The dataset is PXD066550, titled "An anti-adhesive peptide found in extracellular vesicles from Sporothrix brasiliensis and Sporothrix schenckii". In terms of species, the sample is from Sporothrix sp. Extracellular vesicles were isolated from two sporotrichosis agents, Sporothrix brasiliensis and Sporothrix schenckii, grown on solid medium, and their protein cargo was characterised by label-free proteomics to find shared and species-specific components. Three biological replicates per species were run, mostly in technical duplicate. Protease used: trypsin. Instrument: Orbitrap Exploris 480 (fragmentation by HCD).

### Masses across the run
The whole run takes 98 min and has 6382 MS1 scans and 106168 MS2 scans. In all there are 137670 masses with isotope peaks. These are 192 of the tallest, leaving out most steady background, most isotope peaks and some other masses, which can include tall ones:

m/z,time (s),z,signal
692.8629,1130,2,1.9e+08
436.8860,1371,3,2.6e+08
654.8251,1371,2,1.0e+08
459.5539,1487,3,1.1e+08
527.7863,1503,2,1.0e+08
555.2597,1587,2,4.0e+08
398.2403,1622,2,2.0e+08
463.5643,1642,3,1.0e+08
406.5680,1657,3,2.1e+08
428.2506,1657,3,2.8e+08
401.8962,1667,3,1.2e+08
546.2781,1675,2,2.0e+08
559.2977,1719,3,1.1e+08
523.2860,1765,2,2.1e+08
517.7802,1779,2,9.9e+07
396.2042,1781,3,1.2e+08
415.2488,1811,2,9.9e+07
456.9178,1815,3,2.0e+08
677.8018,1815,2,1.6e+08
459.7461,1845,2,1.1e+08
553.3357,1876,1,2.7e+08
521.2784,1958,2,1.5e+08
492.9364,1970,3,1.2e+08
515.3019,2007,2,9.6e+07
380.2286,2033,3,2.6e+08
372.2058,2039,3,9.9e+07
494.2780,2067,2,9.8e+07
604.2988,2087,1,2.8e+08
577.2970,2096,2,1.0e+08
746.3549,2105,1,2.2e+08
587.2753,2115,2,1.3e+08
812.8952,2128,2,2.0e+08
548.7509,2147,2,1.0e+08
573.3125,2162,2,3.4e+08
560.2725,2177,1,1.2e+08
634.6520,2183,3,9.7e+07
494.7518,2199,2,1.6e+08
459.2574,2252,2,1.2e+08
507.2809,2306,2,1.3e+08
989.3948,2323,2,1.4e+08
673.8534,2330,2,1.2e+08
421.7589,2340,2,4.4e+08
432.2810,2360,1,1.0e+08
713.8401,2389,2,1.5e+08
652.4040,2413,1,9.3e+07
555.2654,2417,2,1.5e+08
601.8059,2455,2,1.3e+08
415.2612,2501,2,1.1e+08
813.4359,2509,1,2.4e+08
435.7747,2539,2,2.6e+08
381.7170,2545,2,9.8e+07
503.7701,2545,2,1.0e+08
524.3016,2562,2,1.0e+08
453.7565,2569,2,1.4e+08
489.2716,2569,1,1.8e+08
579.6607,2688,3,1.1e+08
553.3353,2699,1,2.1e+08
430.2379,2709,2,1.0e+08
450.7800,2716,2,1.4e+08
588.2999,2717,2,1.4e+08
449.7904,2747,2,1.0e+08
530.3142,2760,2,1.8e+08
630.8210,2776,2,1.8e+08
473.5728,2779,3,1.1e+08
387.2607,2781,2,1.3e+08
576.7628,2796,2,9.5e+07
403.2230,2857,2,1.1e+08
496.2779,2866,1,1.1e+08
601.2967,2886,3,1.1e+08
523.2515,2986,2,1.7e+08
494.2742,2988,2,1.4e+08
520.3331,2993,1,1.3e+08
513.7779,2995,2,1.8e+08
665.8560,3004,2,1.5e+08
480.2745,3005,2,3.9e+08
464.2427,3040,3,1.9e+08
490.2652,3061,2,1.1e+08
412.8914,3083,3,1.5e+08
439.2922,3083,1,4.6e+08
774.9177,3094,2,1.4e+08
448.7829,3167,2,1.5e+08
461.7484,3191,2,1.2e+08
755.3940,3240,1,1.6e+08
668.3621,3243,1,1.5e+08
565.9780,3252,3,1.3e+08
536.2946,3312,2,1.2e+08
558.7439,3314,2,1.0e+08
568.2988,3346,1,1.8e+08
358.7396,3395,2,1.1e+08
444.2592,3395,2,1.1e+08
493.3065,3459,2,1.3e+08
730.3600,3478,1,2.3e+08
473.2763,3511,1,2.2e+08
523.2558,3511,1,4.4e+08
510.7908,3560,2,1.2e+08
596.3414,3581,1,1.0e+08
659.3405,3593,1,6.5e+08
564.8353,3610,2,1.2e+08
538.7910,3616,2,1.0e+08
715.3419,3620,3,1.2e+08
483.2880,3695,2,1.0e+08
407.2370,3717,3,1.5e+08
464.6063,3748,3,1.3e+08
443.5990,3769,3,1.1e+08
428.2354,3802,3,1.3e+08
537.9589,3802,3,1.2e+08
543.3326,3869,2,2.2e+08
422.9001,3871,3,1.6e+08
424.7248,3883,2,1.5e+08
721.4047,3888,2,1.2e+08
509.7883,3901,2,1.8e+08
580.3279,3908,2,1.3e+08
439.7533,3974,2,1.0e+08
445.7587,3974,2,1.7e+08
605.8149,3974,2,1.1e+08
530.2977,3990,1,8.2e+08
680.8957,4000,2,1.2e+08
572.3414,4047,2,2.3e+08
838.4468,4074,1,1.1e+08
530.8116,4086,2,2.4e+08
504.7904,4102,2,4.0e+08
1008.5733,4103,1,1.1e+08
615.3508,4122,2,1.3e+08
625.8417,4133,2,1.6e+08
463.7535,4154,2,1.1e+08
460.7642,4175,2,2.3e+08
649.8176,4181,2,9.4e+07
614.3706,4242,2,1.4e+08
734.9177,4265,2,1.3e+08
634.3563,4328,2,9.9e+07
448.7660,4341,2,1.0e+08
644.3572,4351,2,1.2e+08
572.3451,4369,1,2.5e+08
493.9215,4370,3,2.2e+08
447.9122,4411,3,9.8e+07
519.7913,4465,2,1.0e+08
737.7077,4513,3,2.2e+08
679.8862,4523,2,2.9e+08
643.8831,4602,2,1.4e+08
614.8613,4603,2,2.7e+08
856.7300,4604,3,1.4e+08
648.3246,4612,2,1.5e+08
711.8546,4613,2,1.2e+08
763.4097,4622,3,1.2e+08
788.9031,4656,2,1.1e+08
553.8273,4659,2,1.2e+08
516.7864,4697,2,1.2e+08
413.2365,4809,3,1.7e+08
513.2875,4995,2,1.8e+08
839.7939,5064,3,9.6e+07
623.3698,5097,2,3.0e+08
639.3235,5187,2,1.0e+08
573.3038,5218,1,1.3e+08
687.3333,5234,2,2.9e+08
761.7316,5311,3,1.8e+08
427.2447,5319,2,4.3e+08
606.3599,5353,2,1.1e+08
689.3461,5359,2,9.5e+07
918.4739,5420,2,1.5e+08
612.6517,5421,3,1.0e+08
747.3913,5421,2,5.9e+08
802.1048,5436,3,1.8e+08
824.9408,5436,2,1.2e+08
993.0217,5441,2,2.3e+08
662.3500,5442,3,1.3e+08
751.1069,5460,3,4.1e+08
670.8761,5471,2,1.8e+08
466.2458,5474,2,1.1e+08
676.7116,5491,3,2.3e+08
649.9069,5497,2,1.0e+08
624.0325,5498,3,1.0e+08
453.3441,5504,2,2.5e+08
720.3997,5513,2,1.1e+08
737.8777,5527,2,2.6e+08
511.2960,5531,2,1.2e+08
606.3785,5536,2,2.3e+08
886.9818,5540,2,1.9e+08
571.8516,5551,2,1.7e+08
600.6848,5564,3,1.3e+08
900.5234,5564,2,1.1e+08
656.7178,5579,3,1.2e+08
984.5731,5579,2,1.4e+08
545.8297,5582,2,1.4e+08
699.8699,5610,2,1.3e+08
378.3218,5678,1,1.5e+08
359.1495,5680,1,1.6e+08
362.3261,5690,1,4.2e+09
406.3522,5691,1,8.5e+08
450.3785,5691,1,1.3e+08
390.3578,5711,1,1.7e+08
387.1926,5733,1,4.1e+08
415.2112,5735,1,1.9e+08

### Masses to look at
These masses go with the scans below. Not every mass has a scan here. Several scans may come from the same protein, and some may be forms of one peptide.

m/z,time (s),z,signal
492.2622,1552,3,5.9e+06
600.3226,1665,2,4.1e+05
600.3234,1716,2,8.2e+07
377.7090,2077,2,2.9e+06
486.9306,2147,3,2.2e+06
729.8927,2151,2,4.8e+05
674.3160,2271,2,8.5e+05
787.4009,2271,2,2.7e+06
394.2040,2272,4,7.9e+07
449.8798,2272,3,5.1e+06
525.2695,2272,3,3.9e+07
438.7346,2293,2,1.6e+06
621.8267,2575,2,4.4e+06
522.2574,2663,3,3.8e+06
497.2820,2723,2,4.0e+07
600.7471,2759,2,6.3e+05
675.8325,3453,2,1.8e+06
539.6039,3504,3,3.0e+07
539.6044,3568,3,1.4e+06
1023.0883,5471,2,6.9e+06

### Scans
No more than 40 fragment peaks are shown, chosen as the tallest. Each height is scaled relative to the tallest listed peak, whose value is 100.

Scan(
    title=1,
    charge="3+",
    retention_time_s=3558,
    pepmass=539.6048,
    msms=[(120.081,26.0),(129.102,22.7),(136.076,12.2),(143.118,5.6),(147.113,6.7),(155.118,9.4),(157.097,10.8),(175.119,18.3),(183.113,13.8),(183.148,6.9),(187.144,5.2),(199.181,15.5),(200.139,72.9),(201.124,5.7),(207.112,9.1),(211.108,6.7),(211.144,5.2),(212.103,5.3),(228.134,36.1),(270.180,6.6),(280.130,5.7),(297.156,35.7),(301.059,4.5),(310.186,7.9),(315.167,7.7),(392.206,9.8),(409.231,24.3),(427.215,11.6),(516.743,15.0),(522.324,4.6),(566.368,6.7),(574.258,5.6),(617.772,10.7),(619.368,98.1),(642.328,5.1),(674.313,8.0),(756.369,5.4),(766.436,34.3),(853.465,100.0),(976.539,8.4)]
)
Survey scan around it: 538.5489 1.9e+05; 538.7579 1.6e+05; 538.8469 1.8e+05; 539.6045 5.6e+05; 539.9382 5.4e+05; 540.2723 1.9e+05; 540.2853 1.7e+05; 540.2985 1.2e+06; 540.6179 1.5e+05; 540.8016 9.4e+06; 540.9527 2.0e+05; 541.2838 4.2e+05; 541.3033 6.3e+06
Possible sequences:
1) [Carbamyl]-LLLSDGHSC[Carbamidomethyl]YRPR | moderate, 70%
From: a variant or close relative of 40S ribosomal protein S6 (RPS6, A0ABP0B6W6, Sporothrix eucalyptigena), if the peptide is right
Peaks accounted for:
| m/z | ion |
|---|---|
| 175.119 | y(1) |
| 516.743 | y(8)++ |
| 574.258 | y(9)++ |
| 617.772 | y(10)++ |
| 674.313 | y(11)++ |
| 157.097 | b(1) |
| 270.180 | b(2) |
| 129.102 | a(1) |
| 136.076 | imm(Y) |

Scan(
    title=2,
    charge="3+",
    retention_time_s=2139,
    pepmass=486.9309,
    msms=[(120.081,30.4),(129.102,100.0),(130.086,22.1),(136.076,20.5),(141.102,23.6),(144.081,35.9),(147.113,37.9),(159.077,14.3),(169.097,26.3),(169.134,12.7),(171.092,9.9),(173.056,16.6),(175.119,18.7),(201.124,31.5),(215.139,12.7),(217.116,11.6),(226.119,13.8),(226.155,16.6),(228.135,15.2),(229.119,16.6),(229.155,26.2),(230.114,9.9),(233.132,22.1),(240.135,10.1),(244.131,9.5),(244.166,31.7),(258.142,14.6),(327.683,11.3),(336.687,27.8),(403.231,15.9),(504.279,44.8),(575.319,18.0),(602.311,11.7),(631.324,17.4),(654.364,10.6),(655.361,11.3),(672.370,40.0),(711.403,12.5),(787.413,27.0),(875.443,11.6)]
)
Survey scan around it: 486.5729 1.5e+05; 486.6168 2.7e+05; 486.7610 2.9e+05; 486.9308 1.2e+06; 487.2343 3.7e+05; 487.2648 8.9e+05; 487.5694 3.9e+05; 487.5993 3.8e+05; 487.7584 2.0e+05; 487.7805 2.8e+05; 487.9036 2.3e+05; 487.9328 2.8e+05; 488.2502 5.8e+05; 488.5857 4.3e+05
Possible sequences:
1) MKLNVSNPATGAQK | high, 90%
From: 40S ribosomal protein S6 (RPS6, A0ABP0B6W6, Sporothrix eucalyptigena)
Peaks accounted for:
| m/z | ion |
|---|---|
| 147.113 | y(1) |
| 403.231 | y(4) |
| 504.279 | y(5) |
| 575.319 | y(6) |
| 672.370 | y(7) |
| 336.687 | y(7)++ |
| 787.413 | b(7) |
| 129.102 | y(1)-H2O |
| 130.086 | y(1)-NH3 |
| 258.142 | y(2)-NH3 |
| 244.131 | y(5)-NH3++ |
| 654.364 | y(7)-H2O |
| 327.683 | y(7)-H2O++ |
| 655.361 | b(6)-H2O |
| 230.114 | ATG internal |

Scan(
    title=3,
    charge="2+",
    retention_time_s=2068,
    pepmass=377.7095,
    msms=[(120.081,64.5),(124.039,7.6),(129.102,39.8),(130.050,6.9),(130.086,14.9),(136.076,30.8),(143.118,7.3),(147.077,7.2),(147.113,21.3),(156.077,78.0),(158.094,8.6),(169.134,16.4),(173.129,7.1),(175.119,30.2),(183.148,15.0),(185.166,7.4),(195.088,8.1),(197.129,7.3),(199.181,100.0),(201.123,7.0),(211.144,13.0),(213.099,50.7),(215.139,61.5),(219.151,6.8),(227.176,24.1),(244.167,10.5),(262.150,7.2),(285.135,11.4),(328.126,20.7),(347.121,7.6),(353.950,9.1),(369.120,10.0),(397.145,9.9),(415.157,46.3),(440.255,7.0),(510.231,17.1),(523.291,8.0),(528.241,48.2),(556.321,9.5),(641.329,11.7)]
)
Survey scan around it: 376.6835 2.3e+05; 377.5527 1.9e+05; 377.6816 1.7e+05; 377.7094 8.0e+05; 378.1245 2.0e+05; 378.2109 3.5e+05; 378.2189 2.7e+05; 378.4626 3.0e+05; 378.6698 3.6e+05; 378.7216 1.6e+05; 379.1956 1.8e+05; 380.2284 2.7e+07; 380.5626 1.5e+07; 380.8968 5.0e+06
Possible sequences:
1) LLLSDGH | very high, 99%
From: a variant or close relative of 40S ribosomal protein S6 (RPS6, A0ABP0B6W6, Sporothrix eucalyptigena)
Peaks accounted for:
| m/z | ion |
|---|---|
| 156.077 | y(1) |
| 213.099 | y(2) |
| 328.126 | y(3) |
| 415.157 | y(4) |
| 528.241 | y(5) |
| 641.329 | y(6) |
| 227.176 | b(2) |
| 195.088 | y(2)-H2O |
| 397.145 | y(4)-H2O |
| 510.231 | y(5)-H2O |
| 199.181 | a(2) |
| 173.129 | LS-CO internal |
| 201.123 | LS internal |

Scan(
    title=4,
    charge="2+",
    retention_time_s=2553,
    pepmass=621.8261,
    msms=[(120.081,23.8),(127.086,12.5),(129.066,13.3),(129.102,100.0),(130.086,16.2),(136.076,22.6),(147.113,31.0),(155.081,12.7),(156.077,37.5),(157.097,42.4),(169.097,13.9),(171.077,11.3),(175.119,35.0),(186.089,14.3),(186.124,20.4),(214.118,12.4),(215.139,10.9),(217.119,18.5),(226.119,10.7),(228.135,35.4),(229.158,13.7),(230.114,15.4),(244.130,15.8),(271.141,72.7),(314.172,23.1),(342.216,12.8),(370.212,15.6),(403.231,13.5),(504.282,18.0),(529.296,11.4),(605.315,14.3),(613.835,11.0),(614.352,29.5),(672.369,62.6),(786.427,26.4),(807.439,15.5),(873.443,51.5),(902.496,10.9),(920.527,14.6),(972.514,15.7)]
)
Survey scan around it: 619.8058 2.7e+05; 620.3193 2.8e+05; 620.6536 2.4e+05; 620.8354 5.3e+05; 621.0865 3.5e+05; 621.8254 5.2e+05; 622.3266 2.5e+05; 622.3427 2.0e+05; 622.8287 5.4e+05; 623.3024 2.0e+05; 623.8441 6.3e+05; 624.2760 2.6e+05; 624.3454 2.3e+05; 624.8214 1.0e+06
Relative to scan 2, the neutral mass is about 216.13 Da lighter. The peaks in common include that scan's y(1), y(4), y(5) and y(7).
Possible sequences:
1) [Carbamyl]-LNVSNPATGAQK | high, 90%
From: 40S ribosomal protein S6 (RPS6, A0ABP0B6W6, Sporothrix eucalyptigena)
Peaks accounted for:
| m/z | ion |
|---|---|
| 147.113 | y(1) |
| 403.231 | y(4) |
| 504.282 | y(5) |
| 672.369 | y(7) |
| 873.443 | y(9) |
| 972.514 | y(10) |
| 157.097 | b(1) |
| 271.141 | b(2) |
| 370.212 | b(3) |
| 130.086 | y(1)-NH3 |
| 129.102 | a(1) |
| 342.216 | a(3) |
| 129.066 | GA internal |
| 169.097 | PA internal |
| 186.124 | NV-CO internal |
| 214.118 | NV internal |
| 230.114 | ATG internal |

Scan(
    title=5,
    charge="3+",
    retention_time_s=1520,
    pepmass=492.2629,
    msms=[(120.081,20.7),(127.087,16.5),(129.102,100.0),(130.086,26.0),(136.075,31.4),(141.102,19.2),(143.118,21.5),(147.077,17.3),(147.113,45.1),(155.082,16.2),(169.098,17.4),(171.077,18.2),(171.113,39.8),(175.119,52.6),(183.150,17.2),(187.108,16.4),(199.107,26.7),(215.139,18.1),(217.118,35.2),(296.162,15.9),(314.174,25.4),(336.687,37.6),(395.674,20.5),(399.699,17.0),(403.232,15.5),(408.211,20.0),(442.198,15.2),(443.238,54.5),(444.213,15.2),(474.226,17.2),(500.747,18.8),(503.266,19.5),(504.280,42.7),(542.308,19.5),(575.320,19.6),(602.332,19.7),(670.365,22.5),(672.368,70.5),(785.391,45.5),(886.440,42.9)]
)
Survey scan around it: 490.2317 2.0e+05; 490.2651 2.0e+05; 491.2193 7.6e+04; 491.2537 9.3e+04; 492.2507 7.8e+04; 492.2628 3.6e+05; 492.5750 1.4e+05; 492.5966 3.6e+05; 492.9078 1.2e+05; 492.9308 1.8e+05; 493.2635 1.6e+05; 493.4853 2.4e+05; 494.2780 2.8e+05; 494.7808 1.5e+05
Compared with scan 2, this peptide measures about 16.00 Da heavier. Shared peaks include scan 2's y(1), y(4), y(5), y(6), y(7) and y(7)++.
Possible sequences:
1) M[Oxidation]KLNVSNPATGAQK | very high, 99%
From: 40S ribosomal protein S6 (RPS6, A0ABP0B6W6, Sporothrix eucalyptigena)
Peaks accounted for:
| m/z | ion |
|---|---|
| 147.113 | y(1) |
| 403.232 | y(4) |
| 504.280 | y(5) |
| 575.320 | y(6) |
| 672.368 | y(7) |
| 336.687 | y(7)++ |
| 503.266 | b(4) |
| 602.332 | b(5) |
| 129.102 | y(1)-H2O |
| 130.086 | y(1)-NH3 |
| 785.391 | b(7)-H2O |

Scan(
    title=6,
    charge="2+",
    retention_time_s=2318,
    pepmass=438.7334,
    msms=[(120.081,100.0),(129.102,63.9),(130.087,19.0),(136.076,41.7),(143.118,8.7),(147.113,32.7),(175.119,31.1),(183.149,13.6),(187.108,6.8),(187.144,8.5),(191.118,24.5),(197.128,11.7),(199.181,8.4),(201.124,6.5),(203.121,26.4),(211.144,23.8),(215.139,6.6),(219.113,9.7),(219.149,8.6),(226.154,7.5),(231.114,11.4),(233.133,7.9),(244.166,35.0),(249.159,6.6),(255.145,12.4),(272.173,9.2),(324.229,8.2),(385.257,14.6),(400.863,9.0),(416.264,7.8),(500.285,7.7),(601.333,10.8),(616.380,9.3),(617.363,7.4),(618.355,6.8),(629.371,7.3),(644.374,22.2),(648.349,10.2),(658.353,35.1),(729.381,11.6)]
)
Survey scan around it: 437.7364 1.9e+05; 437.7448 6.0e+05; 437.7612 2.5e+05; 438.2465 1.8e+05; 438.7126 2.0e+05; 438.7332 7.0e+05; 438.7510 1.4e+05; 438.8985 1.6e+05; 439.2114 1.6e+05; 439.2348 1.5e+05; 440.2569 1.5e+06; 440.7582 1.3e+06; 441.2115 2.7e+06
Possible sequences:
1) FASADLPR | very high, 99%
From: Glutamate decarboxylase (SEUCBS140593_008040, A0ABP0CI55, Sporothrix eucalyptigena)
Peaks accounted for:
| m/z | ion |
|---|---|
| 175.119 | y(1) |
| 272.173 | y(2) |
| 385.257 | y(3) |
| 500.285 | y(4) |
| 658.353 | y(6) |
| 219.113 | b(2) |
| 255.145 | y(2)-NH3 |
| 191.118 | a(2) |
| 120.081 | imm(F) |

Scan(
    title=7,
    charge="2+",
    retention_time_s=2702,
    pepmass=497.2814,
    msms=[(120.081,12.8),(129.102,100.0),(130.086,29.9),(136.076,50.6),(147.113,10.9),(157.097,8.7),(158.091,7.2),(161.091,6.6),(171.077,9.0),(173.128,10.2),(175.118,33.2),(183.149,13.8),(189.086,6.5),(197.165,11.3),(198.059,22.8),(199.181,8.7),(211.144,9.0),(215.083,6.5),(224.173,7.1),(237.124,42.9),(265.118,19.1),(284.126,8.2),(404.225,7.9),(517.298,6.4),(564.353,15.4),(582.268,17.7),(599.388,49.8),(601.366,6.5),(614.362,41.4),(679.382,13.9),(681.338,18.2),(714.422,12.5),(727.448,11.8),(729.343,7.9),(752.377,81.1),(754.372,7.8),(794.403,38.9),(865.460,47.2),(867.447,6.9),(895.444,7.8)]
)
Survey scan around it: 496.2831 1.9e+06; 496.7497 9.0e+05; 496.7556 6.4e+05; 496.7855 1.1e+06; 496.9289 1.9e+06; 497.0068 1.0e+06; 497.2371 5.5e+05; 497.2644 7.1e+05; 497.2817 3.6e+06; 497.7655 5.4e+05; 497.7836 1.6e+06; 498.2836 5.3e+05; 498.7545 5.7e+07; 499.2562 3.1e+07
Possible sequences:
1) KLAVFMER | very high, 98%
From: 40S ribosomal protein S6 (RPS6, A0ABP0B6W6, Sporothrix eucalyptigena)
Peaks accounted for:
| m/z | ion |
|---|---|
| 175.118 | y(1) |
| 582.268 | y(4) |
| 681.338 | y(5) |
| 752.377 | y(6) |
| 865.460 | y(7) |
| 158.091 | y(1)-NH3 |
| 224.173 | b(2)-H2O |
| 120.081 | imm(F) |

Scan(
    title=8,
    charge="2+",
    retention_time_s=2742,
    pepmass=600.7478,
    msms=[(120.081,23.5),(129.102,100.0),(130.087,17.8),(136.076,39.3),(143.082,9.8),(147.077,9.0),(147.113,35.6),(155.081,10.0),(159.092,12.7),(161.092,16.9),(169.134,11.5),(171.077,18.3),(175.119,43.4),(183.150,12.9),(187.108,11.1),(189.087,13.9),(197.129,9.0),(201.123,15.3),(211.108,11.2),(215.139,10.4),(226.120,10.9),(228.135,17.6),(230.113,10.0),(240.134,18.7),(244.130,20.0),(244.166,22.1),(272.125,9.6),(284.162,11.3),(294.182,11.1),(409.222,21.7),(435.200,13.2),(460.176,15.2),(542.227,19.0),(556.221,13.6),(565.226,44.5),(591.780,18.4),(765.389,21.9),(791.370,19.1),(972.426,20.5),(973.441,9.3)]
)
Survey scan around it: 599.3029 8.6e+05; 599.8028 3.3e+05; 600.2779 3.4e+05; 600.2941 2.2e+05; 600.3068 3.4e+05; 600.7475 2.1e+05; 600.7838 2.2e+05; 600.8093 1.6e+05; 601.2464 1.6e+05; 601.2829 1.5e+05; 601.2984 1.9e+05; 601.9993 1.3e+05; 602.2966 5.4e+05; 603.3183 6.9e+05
Possible sequences: unknown

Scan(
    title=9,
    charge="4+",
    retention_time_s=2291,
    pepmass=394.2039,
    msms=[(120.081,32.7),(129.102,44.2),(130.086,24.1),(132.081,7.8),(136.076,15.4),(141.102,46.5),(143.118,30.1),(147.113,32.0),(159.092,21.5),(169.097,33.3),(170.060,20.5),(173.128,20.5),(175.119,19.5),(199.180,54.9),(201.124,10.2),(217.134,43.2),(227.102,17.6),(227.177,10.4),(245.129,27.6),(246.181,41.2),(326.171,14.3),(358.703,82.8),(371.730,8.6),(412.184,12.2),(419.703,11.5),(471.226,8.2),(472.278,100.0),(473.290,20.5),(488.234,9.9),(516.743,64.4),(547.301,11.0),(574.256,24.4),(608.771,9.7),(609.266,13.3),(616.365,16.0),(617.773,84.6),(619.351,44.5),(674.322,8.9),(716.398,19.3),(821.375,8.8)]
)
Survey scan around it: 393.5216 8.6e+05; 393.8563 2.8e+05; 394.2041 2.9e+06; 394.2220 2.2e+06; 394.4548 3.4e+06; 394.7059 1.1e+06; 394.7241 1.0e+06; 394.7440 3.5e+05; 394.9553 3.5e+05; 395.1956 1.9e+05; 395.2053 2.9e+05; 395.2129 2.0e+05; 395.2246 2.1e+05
Possible sequences:
1) LLLSDGHSC[Carbamidomethyl]YRPR | very high, 99%
From: a variant or close relative of 40S ribosomal protein S6 (RPS6, A0ABP0B6W6, Sporothrix eucalyptigena)
Peaks accounted for:
| m/z | ion |
|---|---|
| 175.119 | y(1) |
| 419.703 | y(6)++ |
| 488.234 | y(7)++ |
| 516.743 | y(8)++ |
| 574.256 | y(9)++ |
| 617.773 | y(10)++ |
| 412.184 | y(10)+++ |
| 227.177 | b(2) |
| 821.375 | y(6)-NH3 |
| 608.771 | y(10)-H2O++ |
| 199.180 | a(2) |
| 136.076 | imm(Y) |

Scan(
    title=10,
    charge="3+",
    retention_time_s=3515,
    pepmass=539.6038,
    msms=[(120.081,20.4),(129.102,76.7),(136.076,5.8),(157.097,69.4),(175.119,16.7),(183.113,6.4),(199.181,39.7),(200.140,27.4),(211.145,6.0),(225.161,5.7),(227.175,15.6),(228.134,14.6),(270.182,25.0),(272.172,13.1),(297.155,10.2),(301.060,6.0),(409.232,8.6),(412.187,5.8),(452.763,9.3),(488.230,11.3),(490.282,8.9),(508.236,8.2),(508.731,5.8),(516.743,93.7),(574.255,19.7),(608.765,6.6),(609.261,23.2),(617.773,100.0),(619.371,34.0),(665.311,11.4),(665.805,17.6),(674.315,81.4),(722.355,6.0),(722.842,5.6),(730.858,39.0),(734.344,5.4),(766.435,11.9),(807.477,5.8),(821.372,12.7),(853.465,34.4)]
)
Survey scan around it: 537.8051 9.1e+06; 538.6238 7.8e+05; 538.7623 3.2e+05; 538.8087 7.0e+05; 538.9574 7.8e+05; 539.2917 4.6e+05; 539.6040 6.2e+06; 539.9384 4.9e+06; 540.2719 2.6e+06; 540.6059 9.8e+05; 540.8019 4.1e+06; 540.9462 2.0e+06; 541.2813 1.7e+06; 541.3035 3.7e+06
Relative to scan 9, this peptide measures about 43.00 Da heavier. Shared peaks include scan 9's y(1), y(7)++, y(8)++, y(9)++, y(10)++ and y(10)+++. Shifted by that mass: that scan's b(2) to 270.182.
Possible sequences:
1) [Carbamyl]-LLLSDGHSC[Carbamidomethyl]YRPR | high, 90%
From: a variant or close relative of 40S ribosomal protein S6 (RPS6, A0ABP0B6W6, Sporothrix eucalyptigena)
Peaks accounted for:
| m/z | ion |
|---|---|
| 175.119 | y(1) |
| 272.172 | y(2) |
| 488.230 | y(7)++ |
| 516.743 | y(8)++ |
| 574.255 | y(9)++ |
| 617.773 | y(10)++ |
| 412.187 | y(10)+++ |
| 674.315 | y(11)++ |
| 730.858 | y(12)++ |
| 157.097 | b(1) |
| 270.182 | b(2) |
| 734.344 | y(5)-NH3 |
| 821.372 | y(6)-NH3 |
| 508.236 | y(8)-NH3++ |
| 608.765 | y(10)-H2O++ |
| 609.261 | y(10)-NH3++ |
| 665.311 | y(11)-H2O++ |
| 665.805 | y(11)-NH3++ |
| 129.102 | a(1) |
| 199.181 | LL-CO internal |
| 227.175 | LL internal |
| 136.076 | imm(Y) |

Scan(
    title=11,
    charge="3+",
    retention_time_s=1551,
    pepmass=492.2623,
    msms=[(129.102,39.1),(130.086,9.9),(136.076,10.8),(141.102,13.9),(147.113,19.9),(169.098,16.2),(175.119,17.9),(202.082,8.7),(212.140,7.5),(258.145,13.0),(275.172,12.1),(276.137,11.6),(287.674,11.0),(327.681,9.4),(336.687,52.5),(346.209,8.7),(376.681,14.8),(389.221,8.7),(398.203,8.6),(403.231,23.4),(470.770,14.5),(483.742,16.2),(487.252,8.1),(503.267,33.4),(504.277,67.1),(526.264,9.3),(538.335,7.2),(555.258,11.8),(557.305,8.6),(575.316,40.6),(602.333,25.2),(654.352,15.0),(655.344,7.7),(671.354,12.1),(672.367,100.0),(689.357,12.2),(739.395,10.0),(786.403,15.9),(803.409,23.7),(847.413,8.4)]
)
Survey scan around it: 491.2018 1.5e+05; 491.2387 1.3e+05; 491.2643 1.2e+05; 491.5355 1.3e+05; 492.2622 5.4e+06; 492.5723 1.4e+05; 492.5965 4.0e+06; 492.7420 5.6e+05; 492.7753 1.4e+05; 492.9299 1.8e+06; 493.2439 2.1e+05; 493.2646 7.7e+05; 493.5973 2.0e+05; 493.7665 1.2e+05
The same precursor as scan 5. The peaks in common include scan 5's b(4), b(5), y(1), y(4), y(5), y(6), y(7) and y(7)++.
Possible sequences:
1) M[Oxidation]KLNVSNPATGAQK | very high, 99%
From: 40S ribosomal protein S6 (RPS6, A0ABP0B6W6, Sporothrix eucalyptigena)
Peaks accounted for:
| m/z | ion |
|---|---|
| 147.113 | y(1) |
| 275.172 | y(2) |
| 346.209 | y(3) |
| 403.231 | y(4) |
| 504.277 | y(5) |
| 575.316 | y(6) |
| 672.367 | y(7) |
| 336.687 | y(7)++ |
| 786.403 | y(8) |
| 276.137 | b(2) |
| 389.221 | b(3) |
| 503.267 | b(4) |
| 602.333 | b(5) |
| 803.409 | b(7) |
| 129.102 | y(1)-H2O |
| 130.086 | y(1)-NH3 |
| 258.145 | y(2)-NH3 |
| 487.252 | y(5)-NH3 |
| 557.305 | y(6)-H2O |
| 654.352 | y(7)-H2O |
| 655.344 | y(7)-NH3 |
| 327.681 | y(7)-H2O++ |
| 212.140 | b(2)-CH4SO |
| 538.335 | b(5)-CH4SO |
| 671.354 | b(6)-H2O |
| 141.102 | PA-CO internal |
| 169.098 | PA internal |
| 202.082 | SN internal |
| 398.203 | VSNP internal |
| 526.264 | PATGAQ internal |

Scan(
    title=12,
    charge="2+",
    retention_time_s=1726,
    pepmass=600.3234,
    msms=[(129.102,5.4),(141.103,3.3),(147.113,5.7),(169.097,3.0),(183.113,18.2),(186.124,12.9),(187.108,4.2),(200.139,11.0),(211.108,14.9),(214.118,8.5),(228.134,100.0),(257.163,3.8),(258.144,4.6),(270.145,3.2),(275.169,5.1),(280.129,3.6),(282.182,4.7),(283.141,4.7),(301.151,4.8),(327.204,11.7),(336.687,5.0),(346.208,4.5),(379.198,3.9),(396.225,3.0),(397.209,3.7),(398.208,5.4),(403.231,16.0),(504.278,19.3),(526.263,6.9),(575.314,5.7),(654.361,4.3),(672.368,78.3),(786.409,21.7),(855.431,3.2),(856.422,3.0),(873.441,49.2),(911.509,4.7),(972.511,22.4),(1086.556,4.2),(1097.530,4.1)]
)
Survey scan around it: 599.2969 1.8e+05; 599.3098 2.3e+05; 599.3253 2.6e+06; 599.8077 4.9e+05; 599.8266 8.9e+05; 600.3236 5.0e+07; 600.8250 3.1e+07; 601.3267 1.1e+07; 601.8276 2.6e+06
Compared with scan 4, this peptide measures about 43.01 Da lighter. The peaks in common include that scan's y(1), y(4), y(5), y(7), y(9) and y(10). Shifted by that mass: that scan's b(2) to 228.134, b(3) to 327.204.
Possible sequences:
1) LNVSNPATGAQK | very high, 99%
From: 40S ribosomal protein S6 (RPS6, A0ABP0B6W6, Sporothrix eucalyptigena)
Peaks accounted for:
| m/z | ion |
|---|---|
| 147.113 | y(1) |
| 275.169 | y(2) |
| 346.208 | y(3) |
| 403.231 | y(4) |
| 504.278 | y(5) |
| 575.314 | y(6) |
| 672.368 | y(7) |
| 336.687 | y(7)++ |
| 786.409 | y(8) |
| 873.441 | y(9) |
| 972.511 | y(10) |
| 1086.556 | y(11) |
| 228.134 | b(2) |
| 327.204 | b(3) |
| 129.102 | y(1)-H2O |
| 257.163 | y(2)-H2O |
| 258.144 | y(2)-NH3 |
| 654.361 | y(7)-H2O |
| 855.431 | y(9)-H2O |
| 856.422 | y(9)-NH3 |
| 211.108 | b(2)-NH3 |
| 396.225 | b(4)-H2O |
| 397.209 | b(4)-NH3 |
| 200.139 | a(2) |
| 141.103 | PA-CO internal |
| 169.097 | PA internal |
| 186.124 | NV-CO internal |
| 187.108 | VS internal |
| 214.118 | NV internal |
| 270.145 | PAT internal |
| 283.141 | NPA internal |
| 301.151 | NVS internal |
| 526.263 | PATGAQ internal |

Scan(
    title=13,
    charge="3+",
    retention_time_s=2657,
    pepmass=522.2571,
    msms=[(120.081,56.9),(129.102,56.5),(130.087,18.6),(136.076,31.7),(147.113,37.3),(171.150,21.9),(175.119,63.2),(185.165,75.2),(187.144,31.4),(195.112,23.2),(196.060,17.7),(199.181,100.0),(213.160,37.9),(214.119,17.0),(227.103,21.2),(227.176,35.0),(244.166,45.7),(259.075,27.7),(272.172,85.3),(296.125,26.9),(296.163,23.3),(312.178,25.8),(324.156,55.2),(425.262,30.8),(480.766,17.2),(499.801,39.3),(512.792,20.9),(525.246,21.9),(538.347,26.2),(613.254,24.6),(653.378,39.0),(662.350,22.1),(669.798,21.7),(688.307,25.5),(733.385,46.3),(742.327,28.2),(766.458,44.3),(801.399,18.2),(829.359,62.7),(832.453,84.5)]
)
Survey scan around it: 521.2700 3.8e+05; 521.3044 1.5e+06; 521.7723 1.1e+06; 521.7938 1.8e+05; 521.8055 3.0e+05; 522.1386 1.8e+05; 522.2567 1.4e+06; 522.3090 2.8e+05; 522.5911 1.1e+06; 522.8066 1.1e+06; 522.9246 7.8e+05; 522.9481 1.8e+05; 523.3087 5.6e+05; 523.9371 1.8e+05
Relative to scan 9, this peptide measures about 9.04 Da lighter. Recurring here: that scan's b(2) and y(1). Moved by the same mass, divided by the ion's charge: that scan's y(10)++ to 613.254.
Possible sequences:
1) LLLSDGHSC[Trioxidation]YRPR | high, 85%
From: a variant or close relative of 40S ribosomal protein S6 (RPS6, A0ABP0B6W6, Sporothrix eucalyptigena)
Peaks accounted for:
| m/z | ion |
|---|---|
| 175.119 | y(1) |
| 272.172 | y(2) |
| 742.327 | y(5) |
| 829.359 | y(6) |
| 613.254 | y(10)++ |
| 669.798 | y(11)++ |
| 227.176 | b(2) |
| 199.181 | a(2) |
| 136.076 | imm(Y) |

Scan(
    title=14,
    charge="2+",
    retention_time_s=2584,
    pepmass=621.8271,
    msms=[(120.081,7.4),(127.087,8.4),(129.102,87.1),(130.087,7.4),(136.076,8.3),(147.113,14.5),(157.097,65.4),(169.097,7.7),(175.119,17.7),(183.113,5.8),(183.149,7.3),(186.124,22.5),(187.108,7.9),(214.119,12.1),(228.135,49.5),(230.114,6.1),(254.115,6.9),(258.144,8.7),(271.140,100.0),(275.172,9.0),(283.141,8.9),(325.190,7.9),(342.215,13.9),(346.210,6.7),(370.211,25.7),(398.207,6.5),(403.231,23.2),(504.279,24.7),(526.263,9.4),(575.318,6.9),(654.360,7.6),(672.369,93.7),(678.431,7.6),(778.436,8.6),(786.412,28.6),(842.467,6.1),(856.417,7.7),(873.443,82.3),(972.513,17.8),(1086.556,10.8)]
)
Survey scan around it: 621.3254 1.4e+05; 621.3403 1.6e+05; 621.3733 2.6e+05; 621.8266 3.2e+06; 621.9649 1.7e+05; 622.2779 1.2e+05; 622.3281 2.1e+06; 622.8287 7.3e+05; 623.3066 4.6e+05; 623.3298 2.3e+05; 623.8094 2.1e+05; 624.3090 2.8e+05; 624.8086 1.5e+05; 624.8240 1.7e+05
Same precursor as scan 4. The peaks in common include scan 4's b(2), b(3), y(1), y(4), y(5), y(7), y(9) and y(10).
Possible sequences:
1) [Carbamyl]-LNVSNPATGAQK | high, 90%
From: 40S ribosomal protein S6 (RPS6, A0ABP0B6W6, Sporothrix eucalyptigena)
Peaks accounted for:
| m/z | ion |
|---|---|
| 147.113 | y(1) |
| 275.172 | y(2) |
| 346.210 | y(3) |
| 403.231 | y(4) |
| 504.279 | y(5) |
| 575.318 | y(6) |
| 672.369 | y(7) |
| 786.412 | y(8) |
| 873.443 | y(9) |
| 972.513 | y(10) |
| 1086.556 | y(11) |
| 157.097 | b(1) |
| 271.140 | b(2) |
| 370.211 | b(3) |
| 130.087 | y(1)-NH3 |
| 258.144 | y(2)-NH3 |
| 654.360 | y(7)-H2O |
| 856.417 | y(9)-NH3 |
| 254.115 | b(2)-NH3 |
| 129.102 | a(1) |
| 342.215 | a(3) |
| 169.097 | PA internal |
| 186.124 | NV-CO internal |
| 187.108 | VS internal |
| 214.119 | NV internal |
| 230.114 | ATG internal |
| 283.141 | NPA internal |
| 398.207 | VSNP internal |
| 526.263 | PATGAQ internal |

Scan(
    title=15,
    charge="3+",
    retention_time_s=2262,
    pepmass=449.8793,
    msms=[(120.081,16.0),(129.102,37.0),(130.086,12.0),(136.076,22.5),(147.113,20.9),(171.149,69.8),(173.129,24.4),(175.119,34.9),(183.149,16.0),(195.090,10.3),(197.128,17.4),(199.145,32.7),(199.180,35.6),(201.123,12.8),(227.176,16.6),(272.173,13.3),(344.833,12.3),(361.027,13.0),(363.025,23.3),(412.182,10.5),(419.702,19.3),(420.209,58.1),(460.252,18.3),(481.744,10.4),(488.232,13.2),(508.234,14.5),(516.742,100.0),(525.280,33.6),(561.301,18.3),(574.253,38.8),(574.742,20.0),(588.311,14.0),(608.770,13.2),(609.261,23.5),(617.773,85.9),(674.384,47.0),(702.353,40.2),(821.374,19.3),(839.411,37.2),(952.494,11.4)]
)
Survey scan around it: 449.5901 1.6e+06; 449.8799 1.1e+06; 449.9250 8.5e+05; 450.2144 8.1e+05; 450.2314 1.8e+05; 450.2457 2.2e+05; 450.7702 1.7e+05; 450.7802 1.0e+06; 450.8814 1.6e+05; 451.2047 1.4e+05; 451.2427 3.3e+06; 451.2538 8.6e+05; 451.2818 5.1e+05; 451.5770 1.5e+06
Relative to scan 9, the neutral mass is about 226.17 Da lighter. The two peak together, so the shorter may have broken off the longer in the ion source. Recurring here: that scan's y(1), y(6)++, y(7)++, y(8)++, y(9)++, y(10)++ and y(10)+++.
Possible sequences:
1) LSDGHSC[Carbamidomethyl]YRPR | very high, 99%
From: a variant or close relative of 40S ribosomal protein S6 (RPS6, A0ABP0B6W6, Sporothrix eucalyptigena)
Peaks accounted for:
| m/z | ion |
|---|---|
| 175.119 | y(1) |
| 272.173 | y(2) |
| 419.702 | y(6)++ |
| 488.232 | y(7)++ |
| 516.742 | y(8)++ |
| 344.833 | y(8)+++ |
| 574.253 | y(9)++ |
| 617.773 | y(10)++ |
| 412.182 | y(10)+++ |
| 201.123 | b(2) |
| 821.374 | y(6)-NH3 |
| 508.234 | y(8)-NH3++ |
| 608.770 | y(10)-H2O++ |
| 609.261 | y(10)-NH3++ |
| 173.129 | a(2) |
| 195.090 | GH internal |
| 136.076 | imm(Y) |

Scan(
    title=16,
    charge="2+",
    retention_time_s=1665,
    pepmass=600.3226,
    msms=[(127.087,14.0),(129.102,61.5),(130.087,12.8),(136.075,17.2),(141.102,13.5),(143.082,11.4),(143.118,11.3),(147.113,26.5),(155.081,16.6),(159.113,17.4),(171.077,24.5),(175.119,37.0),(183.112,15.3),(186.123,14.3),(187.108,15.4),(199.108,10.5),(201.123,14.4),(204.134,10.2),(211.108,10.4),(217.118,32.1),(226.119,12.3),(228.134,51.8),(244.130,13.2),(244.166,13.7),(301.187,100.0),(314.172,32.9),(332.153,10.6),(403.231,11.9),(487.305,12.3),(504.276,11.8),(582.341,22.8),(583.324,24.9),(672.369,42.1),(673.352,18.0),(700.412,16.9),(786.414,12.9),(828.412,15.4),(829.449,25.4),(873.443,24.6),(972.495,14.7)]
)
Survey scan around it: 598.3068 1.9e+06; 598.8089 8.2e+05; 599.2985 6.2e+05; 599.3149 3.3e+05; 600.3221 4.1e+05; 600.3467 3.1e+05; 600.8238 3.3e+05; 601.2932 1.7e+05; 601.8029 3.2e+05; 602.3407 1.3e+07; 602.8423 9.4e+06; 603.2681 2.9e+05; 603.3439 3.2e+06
The same precursor as scan 12. Shared peaks include scan 12's b(2), y(1), y(4), y(5), y(7), y(8) and y(9).
Possible sequences:
1) LNVSNPATGAQK | very high, 99%
From: 40S ribosomal protein S6 (RPS6, A0ABP0B6W6, Sporothrix eucalyptigena)
Peaks accounted for:
| m/z | ion |
|---|---|
| 147.113 | y(1) |
| 403.231 | y(4) |
| 504.276 | y(5) |
| 672.369 | y(7) |
| 786.414 | y(8) |
| 873.443 | y(9) |
| 228.134 | b(2) |
| 129.102 | y(1)-H2O |
| 130.087 | y(1)-NH3 |
| 211.108 | b(2)-NH3 |

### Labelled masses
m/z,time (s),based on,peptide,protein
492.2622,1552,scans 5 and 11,M[Oxidation]KLNVSNPATGAQK,RPS6
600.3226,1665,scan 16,LNVSNPATGAQK,RPS6
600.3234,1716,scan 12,LNVSNPATGAQK,RPS6
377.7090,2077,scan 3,LLLSDGH,a variant or close relative of RPS6
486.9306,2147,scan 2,MKLNVSNPATGAQK,RPS6
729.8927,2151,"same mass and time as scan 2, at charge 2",MKLNVSNPATGAQK,RPS6
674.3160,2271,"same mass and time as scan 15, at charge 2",LSDGHSC[Carbamidomethyl]YRPR,a variant or close relative of RPS6
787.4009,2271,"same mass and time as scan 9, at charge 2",LLLSDGHSC[Carbamidomethyl]YRPR,a variant or close relative of RPS6
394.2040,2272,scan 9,LLLSDGHSC[Carbamidomethyl]YRPR,a variant or close relative of RPS6
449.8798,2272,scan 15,LSDGHSC[Carbamidomethyl]YRPR,a variant or close relative of RPS6
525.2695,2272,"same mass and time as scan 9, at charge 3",LLLSDGHSC[Carbamidomethyl]YRPR,a variant or close relative of RPS6
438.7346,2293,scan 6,FASADLPR,Glutamate decarboxylase (A0ABP0CI55)
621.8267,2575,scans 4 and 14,[Carbamyl]-LNVSNPATGAQK,RPS6
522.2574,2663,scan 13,LLLSDGHSC[Trioxidation]YRPR,a variant or close relative of RPS6
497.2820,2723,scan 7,KLAVFMER,RPS6
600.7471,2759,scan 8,not assigned,-
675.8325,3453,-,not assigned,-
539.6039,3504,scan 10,[Carbamyl]-LLLSDGHSC[Carbamidomethyl]YRPR,a variant or close relative of RPS6
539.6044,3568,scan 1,[Carbamyl]-LLLSDGHSC[Carbamidomethyl]YRPR (uncertain),"a variant or close relative of RPS6, if the peptide is right"
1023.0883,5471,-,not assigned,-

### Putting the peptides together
- Scans 2, 3, 4, 5, 7, 9, 10, 11, 12, 13, 14, 15 and 16: 6 peptides of 40S ribosomal protein S6 (RPS6, A0ABP0B6W6, Sporothrix eucalyptigena) or of its close relatives. Scan 1 may belong here too.